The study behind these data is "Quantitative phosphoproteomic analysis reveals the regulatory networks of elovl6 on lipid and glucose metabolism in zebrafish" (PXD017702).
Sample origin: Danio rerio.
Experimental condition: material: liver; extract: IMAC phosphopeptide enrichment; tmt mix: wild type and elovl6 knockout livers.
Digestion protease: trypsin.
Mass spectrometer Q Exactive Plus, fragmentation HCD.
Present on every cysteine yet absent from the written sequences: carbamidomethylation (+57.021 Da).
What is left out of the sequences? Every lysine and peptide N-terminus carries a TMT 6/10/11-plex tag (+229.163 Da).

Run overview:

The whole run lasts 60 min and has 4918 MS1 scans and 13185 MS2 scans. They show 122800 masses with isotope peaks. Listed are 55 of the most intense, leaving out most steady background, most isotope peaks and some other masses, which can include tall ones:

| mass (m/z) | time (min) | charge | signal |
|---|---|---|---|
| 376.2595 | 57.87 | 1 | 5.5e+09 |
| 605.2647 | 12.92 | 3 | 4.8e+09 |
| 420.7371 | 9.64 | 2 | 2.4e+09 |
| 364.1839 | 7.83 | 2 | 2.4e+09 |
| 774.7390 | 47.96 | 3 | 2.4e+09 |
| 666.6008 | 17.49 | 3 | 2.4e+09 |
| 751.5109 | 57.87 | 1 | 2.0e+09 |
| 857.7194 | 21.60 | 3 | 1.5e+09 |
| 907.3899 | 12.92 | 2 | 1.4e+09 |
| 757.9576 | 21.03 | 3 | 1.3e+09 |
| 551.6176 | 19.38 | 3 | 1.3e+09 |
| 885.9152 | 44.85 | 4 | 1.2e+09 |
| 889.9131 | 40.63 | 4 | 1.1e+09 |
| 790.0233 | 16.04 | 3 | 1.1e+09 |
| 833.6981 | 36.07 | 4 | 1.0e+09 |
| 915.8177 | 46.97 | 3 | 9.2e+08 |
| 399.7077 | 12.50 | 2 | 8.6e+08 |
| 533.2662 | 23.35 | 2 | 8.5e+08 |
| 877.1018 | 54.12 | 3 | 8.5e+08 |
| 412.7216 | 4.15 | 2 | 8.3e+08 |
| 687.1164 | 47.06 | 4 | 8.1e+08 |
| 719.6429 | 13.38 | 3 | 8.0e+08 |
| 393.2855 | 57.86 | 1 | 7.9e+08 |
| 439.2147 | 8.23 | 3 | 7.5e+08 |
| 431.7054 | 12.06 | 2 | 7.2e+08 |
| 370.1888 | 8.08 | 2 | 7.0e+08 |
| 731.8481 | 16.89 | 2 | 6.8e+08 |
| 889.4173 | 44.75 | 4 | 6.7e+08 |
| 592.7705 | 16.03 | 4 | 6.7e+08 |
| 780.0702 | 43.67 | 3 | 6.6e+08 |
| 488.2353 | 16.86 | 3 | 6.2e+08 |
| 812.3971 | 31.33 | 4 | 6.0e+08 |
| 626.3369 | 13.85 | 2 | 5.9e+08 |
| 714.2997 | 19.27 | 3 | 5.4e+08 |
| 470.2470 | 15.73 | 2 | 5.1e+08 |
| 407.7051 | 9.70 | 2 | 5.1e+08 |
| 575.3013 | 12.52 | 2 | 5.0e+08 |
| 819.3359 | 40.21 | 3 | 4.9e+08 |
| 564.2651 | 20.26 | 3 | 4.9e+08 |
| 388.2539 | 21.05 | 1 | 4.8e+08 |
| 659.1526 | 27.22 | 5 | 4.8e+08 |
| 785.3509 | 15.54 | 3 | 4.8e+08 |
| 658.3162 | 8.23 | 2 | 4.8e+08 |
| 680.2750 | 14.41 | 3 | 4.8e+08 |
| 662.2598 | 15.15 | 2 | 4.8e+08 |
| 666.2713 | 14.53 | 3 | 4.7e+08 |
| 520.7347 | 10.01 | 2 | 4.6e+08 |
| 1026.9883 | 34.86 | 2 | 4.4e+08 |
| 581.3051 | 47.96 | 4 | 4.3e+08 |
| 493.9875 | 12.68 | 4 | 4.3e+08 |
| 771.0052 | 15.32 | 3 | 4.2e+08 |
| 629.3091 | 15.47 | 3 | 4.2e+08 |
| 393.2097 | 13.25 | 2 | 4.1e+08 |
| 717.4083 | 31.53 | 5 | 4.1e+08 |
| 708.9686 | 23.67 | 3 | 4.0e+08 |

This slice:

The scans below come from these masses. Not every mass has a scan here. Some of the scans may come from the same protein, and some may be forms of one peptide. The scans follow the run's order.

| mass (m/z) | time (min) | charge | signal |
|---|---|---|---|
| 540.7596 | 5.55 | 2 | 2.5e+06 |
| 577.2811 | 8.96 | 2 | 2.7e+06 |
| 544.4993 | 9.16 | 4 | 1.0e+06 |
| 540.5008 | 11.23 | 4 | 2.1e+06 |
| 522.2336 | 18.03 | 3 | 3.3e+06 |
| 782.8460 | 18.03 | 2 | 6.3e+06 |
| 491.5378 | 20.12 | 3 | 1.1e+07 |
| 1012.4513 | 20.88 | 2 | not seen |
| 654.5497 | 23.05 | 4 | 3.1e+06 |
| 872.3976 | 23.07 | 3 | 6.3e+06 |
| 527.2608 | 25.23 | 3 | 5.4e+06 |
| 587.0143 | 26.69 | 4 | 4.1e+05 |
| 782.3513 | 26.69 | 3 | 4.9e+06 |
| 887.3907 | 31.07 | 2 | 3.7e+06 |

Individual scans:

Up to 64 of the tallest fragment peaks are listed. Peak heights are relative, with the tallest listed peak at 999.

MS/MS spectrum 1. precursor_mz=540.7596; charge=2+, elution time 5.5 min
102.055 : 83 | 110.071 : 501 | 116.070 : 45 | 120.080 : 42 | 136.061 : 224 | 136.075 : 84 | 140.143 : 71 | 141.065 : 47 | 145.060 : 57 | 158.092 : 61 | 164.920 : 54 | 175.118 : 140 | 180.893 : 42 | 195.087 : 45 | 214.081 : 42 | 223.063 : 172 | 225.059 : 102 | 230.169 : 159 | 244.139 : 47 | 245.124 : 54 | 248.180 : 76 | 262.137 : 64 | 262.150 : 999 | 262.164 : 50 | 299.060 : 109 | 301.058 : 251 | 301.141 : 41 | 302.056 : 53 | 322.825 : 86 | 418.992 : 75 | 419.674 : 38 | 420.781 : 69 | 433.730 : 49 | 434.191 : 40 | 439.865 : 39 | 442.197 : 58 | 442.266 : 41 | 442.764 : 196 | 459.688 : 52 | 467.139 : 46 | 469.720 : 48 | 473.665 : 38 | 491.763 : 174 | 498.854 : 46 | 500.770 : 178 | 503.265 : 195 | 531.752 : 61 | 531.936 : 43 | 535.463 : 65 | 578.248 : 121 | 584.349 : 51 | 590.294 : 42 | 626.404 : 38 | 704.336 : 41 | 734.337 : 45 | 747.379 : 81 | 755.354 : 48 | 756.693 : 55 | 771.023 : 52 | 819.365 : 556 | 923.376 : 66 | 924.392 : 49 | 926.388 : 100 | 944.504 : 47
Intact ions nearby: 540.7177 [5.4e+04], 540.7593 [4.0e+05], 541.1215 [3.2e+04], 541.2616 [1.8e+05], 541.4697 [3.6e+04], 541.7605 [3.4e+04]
Leading candidate: ASDSGGDSR 0.85 / anything else 0.15
Identified fragments:
- 158.092: y1-17
- 175.118: y1
- 230.169: cleaved tag
- 244.139: y2-18
- 245.124: y2-17
- 262.150: y2
- 434.191: y4
- 503.265: b3
- 531.752: p-18^2+
- 578.248: y6
- 590.294: b4
- 704.336: b6
- 819.365: b7

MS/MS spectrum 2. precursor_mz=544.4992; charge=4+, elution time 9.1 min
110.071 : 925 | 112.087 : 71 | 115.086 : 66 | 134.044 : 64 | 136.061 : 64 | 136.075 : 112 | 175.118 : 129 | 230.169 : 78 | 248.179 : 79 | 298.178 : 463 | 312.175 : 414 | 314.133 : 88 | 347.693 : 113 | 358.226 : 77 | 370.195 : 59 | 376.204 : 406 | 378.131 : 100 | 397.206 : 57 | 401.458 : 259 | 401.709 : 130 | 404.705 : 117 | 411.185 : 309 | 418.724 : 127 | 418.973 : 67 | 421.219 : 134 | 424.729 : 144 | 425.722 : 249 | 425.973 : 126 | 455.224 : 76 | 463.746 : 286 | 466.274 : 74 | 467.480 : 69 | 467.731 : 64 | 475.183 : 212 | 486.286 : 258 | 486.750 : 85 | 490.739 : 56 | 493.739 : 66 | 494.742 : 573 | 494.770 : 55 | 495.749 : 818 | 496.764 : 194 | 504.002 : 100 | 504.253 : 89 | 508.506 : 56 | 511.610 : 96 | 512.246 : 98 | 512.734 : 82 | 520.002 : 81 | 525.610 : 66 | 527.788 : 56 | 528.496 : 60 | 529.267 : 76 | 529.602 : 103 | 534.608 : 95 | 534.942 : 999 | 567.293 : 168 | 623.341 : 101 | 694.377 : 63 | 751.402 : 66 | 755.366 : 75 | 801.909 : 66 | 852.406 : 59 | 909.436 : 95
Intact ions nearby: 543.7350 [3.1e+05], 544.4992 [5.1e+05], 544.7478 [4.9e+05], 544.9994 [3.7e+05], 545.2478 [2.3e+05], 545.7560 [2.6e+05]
Leading candidate: QQHAGPPHSHRGT[Phospho]PPM[Oxidation]D 0.65 / QQHAGPPHS[Phospho]HRGTPPM[Oxidation]D 0.35
Same sequence; the site is what is uncertain.
Identified fragments (first sequence):
- 110.071: immonium H
- 112.087: immonium R-17
- 134.044: y1
- 230.169: cleaved tag
- 312.175: b3^2+
- 314.133: y3-64
- 347.693: b4^2+
- 358.226: b1
- 376.204: b5^2+
- 378.131: y3
- 411.185: y4-64
- 424.729: b6^2+
- 475.183: y4
- 486.286: b2
- 520.002: p-98^4+
- 528.496: p-64^4+
- 623.341: b3
- 694.377: b4
- 751.402: b5
- 801.909: b13-98^2+

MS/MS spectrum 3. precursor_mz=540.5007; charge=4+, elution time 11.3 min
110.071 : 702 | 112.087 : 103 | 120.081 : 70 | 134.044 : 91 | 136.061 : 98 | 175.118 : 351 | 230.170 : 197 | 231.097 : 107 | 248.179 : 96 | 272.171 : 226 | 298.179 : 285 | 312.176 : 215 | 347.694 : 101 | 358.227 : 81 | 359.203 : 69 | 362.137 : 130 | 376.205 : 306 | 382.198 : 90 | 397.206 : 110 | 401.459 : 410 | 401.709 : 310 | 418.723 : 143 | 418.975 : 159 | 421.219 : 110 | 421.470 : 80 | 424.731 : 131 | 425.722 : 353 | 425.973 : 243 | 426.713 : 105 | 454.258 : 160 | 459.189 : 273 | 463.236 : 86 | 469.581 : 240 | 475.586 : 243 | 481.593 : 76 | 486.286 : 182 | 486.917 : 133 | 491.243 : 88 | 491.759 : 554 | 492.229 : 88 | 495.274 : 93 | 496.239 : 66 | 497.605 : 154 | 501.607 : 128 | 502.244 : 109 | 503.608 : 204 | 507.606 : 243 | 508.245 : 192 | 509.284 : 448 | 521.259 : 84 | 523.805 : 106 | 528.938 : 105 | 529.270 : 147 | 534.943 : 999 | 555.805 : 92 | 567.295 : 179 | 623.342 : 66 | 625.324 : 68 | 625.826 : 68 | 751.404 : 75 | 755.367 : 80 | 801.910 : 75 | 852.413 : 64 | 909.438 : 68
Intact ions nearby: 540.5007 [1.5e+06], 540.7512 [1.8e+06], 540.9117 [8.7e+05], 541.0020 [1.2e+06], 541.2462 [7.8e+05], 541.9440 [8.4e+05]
Leading candidate: QQHAGPPHSHRGT[Phospho]PPMD 0.70 / QQHAGPPHS[Phospho]HRGTPPMD 0.25
Same sequence; the site is what is uncertain.
Identified fragments (first sequence):
- 110.071: immonium H
- 112.087: immonium R-17
- 134.044: y1
- 230.170: cleaved tag
- 312.176: b3^2+
- 347.694: b4^2+
- 358.227: b1
- 362.137: y3
- 376.205: b5^2+
- 424.731: b6^2+
- 459.189: y4
- 486.286: b2
- 623.342: b3
- 751.404: b5
- 801.910: b13-98^2+

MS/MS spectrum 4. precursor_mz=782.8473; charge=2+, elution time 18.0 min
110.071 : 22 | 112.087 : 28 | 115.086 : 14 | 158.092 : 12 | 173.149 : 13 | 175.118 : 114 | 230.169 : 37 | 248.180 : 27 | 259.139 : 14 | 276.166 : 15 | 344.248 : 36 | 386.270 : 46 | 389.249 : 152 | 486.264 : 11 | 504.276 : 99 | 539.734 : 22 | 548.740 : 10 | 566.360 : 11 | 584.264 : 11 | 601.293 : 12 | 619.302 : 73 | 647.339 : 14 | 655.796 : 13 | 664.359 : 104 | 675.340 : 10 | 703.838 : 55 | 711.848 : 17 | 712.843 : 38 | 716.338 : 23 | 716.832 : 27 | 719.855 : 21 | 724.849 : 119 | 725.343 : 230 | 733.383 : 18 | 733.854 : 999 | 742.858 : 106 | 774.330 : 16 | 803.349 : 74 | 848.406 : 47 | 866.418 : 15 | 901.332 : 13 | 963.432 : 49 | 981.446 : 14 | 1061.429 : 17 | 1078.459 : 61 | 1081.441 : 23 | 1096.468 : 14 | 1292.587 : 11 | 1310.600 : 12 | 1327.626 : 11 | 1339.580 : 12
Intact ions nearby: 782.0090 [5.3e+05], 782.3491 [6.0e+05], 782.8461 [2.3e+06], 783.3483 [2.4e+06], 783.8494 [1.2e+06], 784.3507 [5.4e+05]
Leading candidate: RYDS[Phospho]DDDLTR 0.99
Identified fragments:
- 112.087: immonium R-17
- 158.092: y1-17
- 175.118: y1
- 230.169: cleaved tag
- 259.139: y2-17
- 276.166: y2
- 386.270: b1
- 389.249: y3
- 486.264: y4-18
- 504.276: y4
- 539.734: b7-98^2+
- 601.293: y5-18
- 619.302: y5
- 647.339: b3-17
- 664.359: b3
- 733.383: b4-98
- 733.854: p-98^2+
- 774.330: p-17^2+
- 803.349: y7-98
- 848.406: b5-98
- 901.332: y7
- 963.432: b6-98
- 1078.459: b7-98
- 1081.441: y9-98
- 1292.587: b9-98

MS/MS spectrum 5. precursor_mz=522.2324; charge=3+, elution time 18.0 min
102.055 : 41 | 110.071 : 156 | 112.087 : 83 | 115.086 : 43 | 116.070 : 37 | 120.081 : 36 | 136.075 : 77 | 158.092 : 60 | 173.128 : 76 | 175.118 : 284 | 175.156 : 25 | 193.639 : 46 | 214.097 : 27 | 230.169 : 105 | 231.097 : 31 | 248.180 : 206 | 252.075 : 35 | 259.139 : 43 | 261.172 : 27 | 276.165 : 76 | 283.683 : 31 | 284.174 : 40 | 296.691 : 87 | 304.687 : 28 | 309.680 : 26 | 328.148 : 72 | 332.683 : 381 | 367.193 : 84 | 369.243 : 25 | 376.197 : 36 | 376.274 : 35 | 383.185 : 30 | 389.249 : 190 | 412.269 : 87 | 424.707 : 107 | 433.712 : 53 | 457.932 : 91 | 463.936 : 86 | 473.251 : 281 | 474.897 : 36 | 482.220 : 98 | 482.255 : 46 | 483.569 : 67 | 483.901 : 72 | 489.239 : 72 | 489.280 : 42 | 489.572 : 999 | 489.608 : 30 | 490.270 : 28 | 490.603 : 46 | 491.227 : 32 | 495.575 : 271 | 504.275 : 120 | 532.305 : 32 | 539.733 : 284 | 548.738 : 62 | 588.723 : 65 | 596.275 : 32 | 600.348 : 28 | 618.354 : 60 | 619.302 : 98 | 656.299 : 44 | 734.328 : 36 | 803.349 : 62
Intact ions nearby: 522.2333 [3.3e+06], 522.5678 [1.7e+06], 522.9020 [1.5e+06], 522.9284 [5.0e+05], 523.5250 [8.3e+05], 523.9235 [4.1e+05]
Same neutral mass as scan 4, at another charge and at about the same time. Shared peaks include that scan's y1, y2, y3, y4 and y5.
Leading candidate: RYDS[Phospho]DDDLTR 0.99
Identified fragments:
- 112.087: immonium R-17
- 136.075: immonium Y
- 158.092: y1-17
- 175.118: y1
- 193.639: b1^2+
- 230.169: cleaved tag
- 259.139: y2-17
- 276.165: y2
- 332.683: b3^2+
- 367.193: b4-98^2+
- 389.249: y3
- 424.707: b5-98^2+
- 482.220: b6-98^2+
- 489.572: p-98^3+
- 504.275: y4
- 532.305: b2-17
- 539.733: b7-98^2+
- 588.723: b7^2+
- 596.275: b8-98^2+
- 619.302: y5
- 734.328: y6
- 803.349: y7-98

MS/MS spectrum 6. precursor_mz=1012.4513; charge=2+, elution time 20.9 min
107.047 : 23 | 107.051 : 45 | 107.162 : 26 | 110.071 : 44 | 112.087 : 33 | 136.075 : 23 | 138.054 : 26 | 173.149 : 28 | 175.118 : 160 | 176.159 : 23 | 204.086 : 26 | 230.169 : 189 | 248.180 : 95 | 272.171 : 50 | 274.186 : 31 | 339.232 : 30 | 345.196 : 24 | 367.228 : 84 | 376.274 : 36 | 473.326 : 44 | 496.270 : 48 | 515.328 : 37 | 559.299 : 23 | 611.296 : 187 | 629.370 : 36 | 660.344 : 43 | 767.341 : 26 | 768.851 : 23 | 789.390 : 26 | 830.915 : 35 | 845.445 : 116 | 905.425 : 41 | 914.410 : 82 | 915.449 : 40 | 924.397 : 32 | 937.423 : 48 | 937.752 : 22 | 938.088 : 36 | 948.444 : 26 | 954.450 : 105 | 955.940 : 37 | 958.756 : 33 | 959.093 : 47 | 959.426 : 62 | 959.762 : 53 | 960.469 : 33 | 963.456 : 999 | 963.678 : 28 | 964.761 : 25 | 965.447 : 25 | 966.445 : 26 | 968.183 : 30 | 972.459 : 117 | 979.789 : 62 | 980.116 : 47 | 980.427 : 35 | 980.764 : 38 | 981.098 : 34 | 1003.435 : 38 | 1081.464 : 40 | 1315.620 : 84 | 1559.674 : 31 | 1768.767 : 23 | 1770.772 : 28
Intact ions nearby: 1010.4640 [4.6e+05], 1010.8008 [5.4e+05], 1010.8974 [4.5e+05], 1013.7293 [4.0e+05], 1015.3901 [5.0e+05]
Leading candidate: HEDGTQS[Phospho]DSENGLGLR 0.60 / HEDGT[Phospho]QSDSENGLGLR 0.35
Same sequence; the site is what is uncertain.
Identified fragments (first sequence):
- 110.071: immonium H
- 112.087: immonium R-17
- 175.118: y1
- 230.169: cleaved tag
- 339.232: a1
- 367.228: b1
- 496.270: b2
- 515.328: y5
- 611.296: b3
- 629.370: y6
- 845.445: y8
- 960.469: y9
- 963.456: p-98^2+
- 966.445: b7-98
- 1003.435: p-18^2+
- 1081.464: b8-98
- 1315.620: y13-98
- 1559.674: y15-98

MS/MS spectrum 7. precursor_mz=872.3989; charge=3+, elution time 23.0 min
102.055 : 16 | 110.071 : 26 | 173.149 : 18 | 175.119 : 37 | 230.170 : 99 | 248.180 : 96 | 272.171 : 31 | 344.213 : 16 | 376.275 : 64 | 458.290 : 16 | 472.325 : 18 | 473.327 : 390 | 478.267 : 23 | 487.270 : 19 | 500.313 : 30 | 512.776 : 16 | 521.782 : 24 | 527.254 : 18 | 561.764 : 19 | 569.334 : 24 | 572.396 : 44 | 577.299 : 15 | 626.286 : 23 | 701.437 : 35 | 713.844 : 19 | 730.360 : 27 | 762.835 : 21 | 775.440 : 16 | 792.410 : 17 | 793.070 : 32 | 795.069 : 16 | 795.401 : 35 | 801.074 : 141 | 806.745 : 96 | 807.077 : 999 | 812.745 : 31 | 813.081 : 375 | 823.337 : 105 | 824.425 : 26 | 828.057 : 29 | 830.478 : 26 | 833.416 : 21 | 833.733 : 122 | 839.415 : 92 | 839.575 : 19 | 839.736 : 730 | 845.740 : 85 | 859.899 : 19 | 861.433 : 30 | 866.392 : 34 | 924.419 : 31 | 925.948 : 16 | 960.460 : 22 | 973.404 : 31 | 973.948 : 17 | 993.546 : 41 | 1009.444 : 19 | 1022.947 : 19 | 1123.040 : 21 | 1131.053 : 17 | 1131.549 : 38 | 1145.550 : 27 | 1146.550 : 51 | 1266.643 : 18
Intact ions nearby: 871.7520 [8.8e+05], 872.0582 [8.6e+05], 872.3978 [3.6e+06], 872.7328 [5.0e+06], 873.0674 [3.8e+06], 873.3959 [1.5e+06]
Leading candidate: NRS[Phospho]ETRS[Phospho]EGSEYEEVPK 0.95
Identified fragments:
- 102.055: immonium E
- 230.170: cleaved tag
- 344.213: b1
- 376.275: y1
- 473.327: y2
- 478.267: b6-98^2+
- 500.313: b2
- 527.254: b6^2+
- 561.764: b7-98^2+
- 569.334: b3-98
- 572.396: y3
- 626.286: b8-98^2+
- 701.437: y4
- 762.835: b11-98^2+
- 830.478: y5
- 839.736: p-98^3+
- 859.899: y12^2+
- 861.433: y13-98^2+
- 866.392: p-18^3+
- 925.948: y14-98^2+
- 973.404: b14-98^2+
- 993.546: y6
- 1009.444: y15-98^2+
- 1022.947: b15-98^2+
- 1266.643: y9

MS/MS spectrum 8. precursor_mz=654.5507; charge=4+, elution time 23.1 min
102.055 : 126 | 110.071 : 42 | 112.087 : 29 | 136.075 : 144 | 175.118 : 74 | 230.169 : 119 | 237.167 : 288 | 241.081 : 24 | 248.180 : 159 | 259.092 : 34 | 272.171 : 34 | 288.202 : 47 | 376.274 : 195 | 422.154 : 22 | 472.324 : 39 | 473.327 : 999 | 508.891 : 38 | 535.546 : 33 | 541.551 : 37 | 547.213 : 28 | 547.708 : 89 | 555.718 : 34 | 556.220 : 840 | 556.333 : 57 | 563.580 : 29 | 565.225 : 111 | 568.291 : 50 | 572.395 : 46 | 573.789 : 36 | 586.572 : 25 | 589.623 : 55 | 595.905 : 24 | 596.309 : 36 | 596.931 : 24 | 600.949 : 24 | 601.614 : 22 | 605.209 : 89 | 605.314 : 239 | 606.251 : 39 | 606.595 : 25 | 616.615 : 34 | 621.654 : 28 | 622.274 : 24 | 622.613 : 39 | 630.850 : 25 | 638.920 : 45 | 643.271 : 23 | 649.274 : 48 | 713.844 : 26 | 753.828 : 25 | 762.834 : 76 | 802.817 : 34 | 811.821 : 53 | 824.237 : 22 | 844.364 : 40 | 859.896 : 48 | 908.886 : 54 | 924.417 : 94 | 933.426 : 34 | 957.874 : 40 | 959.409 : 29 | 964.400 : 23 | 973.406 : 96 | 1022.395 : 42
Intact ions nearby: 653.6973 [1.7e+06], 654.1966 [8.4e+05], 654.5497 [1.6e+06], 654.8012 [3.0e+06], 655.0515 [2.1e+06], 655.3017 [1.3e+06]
Leading candidate: NRSETRS[Phospho]EGS[Phospho]EYEEVPK 0.25 / NRS[Phospho]ETRS[Phospho]EGSEYEEVPK 0.20 / NRS[Phospho]ETRSEGS[Phospho]EYEEVPK 0.15 / NRSET[Phospho]RS[Phospho]EGSEYEEVPK 0.15 / anything else 0.25
Same sequence; the site is what is uncertain.
Identified fragments (first sequence):
- 102.055: immonium E
- 112.087: immonium R-17
- 136.075: immonium Y
- 230.169: cleaved tag
- 237.167: y2^2+
- 241.081: int(EE-18)
- 259.092: int(EE)
- 376.274: y1
- 422.154: int(EYE)
- 473.327: y2
- 541.551: b11^3+
- 572.395: y3
- 595.905: b12^3+
- 596.309: y8-98^2+
- 638.920: b13^3+
- 762.834: b11-98^2+
- 802.817: b11-18^2+
- 811.821: b11^2+
- 844.364: b12-98^2+
- 908.886: b13-98^2+
- 957.874: b13^2+
- 973.406: b14-98^2+
- 1022.395: b14^2+

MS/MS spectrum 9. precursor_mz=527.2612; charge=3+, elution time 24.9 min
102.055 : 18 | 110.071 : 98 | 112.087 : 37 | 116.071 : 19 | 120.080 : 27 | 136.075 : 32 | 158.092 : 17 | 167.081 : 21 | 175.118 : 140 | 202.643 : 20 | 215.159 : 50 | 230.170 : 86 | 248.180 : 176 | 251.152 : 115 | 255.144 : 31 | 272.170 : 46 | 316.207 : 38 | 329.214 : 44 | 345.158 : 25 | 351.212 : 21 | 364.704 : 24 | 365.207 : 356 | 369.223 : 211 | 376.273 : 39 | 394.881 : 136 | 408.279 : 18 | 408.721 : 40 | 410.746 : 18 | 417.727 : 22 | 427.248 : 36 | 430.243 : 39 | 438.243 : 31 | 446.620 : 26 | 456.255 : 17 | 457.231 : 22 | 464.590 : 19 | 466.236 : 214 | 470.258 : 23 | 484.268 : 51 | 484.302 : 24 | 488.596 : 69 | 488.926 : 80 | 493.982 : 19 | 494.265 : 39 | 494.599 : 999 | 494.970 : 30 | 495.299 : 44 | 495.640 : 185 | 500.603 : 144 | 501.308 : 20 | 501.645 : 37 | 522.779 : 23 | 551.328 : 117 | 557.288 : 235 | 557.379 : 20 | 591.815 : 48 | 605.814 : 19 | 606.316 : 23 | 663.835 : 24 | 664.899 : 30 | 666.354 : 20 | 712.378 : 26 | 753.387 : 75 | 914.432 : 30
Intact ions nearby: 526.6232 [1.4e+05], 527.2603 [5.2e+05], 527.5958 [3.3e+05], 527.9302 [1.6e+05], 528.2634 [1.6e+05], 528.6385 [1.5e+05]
Leading candidate: unidentified

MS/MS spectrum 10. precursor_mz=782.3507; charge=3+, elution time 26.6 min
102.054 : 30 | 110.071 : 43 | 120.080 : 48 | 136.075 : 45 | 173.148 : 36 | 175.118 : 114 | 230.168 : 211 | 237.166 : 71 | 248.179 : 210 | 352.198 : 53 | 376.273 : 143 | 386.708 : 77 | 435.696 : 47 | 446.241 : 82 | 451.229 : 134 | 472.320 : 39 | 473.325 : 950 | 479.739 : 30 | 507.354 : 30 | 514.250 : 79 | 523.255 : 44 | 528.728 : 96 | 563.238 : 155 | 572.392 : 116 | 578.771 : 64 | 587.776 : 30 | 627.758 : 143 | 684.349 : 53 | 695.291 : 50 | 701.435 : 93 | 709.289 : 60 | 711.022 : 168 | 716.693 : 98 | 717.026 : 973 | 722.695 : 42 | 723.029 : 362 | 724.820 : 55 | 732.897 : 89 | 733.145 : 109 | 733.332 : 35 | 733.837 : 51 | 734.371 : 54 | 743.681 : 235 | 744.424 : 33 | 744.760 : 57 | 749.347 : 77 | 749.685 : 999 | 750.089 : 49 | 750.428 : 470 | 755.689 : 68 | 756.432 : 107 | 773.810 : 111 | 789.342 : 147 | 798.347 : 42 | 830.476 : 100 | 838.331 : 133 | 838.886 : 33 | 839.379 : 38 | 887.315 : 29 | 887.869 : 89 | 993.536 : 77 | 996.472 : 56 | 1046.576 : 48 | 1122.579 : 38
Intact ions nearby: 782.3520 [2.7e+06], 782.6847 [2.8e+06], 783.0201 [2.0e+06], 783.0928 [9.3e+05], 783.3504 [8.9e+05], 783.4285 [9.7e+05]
Against scan 7, the neutral mass is about 270.14 Da lighter. Shared peaks include scan 7's y1, y2, y3, y4, y5 and y6.
Leading candidate: SETRS[Phospho]EGS[Phospho]EYEEVPK 0.95
Identified fragments:
- 102.054: immonium E
- 136.075: immonium Y
- 230.168: cleaved tag
- 237.166: y2^2+
- 352.198: b4^2+
- 376.273: y1
- 386.708: b5-98^2+
- 435.696: b5^2+
- 446.241: b2
- 451.229: b6-98^2+
- 473.325: y2
- 479.739: b7-98^2+
- 528.728: b7^2+
- 563.238: b8-98^2+
- 572.392: y3
- 627.758: b9-98^2+
- 701.435: y4
- 709.289: b10-98^2+
- 749.685: p-98^3+
- 773.810: b11-98^2+
- 830.476: y5
- 838.331: b12-98^2+
- 887.315: b12^2+
- 887.869: b13-98^2+
- 993.536: y6
- 1122.579: y7

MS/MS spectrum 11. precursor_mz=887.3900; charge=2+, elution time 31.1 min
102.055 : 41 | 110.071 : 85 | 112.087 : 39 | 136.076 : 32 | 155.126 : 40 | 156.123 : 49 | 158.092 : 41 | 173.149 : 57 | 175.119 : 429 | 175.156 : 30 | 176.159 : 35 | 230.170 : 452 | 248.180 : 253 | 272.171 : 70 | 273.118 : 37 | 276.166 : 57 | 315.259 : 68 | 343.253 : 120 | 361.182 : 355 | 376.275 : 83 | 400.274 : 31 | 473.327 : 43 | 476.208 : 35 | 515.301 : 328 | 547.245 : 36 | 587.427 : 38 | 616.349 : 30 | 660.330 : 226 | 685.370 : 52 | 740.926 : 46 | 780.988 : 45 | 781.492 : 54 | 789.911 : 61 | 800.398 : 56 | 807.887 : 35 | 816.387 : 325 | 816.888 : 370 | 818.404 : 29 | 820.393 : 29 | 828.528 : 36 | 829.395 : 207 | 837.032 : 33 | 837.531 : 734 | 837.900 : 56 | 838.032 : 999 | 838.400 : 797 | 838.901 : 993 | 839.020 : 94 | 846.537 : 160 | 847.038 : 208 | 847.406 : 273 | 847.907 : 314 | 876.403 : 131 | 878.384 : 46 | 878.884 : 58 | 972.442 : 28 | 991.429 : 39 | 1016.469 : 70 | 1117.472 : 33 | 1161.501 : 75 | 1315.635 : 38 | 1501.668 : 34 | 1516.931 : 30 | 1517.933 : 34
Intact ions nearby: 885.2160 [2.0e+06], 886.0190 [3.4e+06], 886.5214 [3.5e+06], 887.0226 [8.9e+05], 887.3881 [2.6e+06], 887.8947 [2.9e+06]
Leading candidate: LGDTS[Phospho]DTDLADADR 0.98
Identified fragments:
- 112.087: immonium R-17
- 158.092: y1-17
- 175.119: y1
- 230.170: cleaved tag
- 273.118: y2-17
- 315.259: a1
- 343.253: b1
- 361.182: y3
- 400.274: b2
- 476.208: y4
- 515.301: b3
- 547.245: y5
- 616.349: b4
- 660.330: y6
- 685.370: b5-98
- 800.398: b6-98
- 838.400: p-98^2+
- 838.901: p-98^2+ isotope
- 876.403: y8
- 878.384: p-18^2+
- 878.884: p-18^2+ isotope
- 991.429: y9
- 1016.469: b8-98
- 1161.501: y11-98
- 1501.668: b13-98

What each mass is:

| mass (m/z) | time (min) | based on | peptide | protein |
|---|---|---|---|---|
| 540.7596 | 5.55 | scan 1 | ASDSGGDSR | prrc2a |
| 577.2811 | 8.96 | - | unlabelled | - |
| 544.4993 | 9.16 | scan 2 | QQHAGPPHSHRGT[Phospho]PPM[Oxidation]D (site uncertain) | prrc2a |
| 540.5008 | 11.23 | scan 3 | QQHAGPPHSHRGT[Phospho]PPMD (site uncertain) | prrc2a |
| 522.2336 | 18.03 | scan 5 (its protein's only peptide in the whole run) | RYDS[Phospho]DDDLTR | gpr137c (rests on one peptide) |
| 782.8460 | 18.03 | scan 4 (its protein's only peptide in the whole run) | RYDS[Phospho]DDDLTR | gpr137c (rests on one peptide) |
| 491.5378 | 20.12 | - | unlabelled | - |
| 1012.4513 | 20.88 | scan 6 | HEDGTQS[Phospho]DSENGLGLR (site uncertain) | cep170aa |
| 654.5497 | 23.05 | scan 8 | NRSETRS[Phospho]EGS[Phospho]EYEEVPK (only a guess) | prrc2a, if the peptide is right |
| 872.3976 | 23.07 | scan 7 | NRS[Phospho]ETRS[Phospho]EGSEYEEVPK | prrc2a |
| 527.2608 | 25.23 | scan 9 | unlabelled | - |
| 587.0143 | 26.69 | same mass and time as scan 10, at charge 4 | SETRS[Phospho]EGS[Phospho]EYEEVPK | prrc2a |
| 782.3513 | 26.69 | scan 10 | SETRS[Phospho]EGS[Phospho]EYEEVPK | prrc2a |
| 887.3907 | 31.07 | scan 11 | LGDTS[Phospho]DTDLADADR | cep170aa |

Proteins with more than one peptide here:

- Scans 1, 2, 3, 7 and 10: 4 peptides of Proline-rich coiled-coil 2A (prrc2a, A0A2R8PXX5). These scans cover residues 421-429, 881-897 and 1434-1450 of its 1923 residues. Scan 8 may belong here too.
- Scans 6 and 11: 2 peptides of Centrosomal protein of 170 kDa isoform X1 (cep170aa, A0AC58H4C3). These scans cover residues 372-387 and 1005-1018 of its 1505 residues.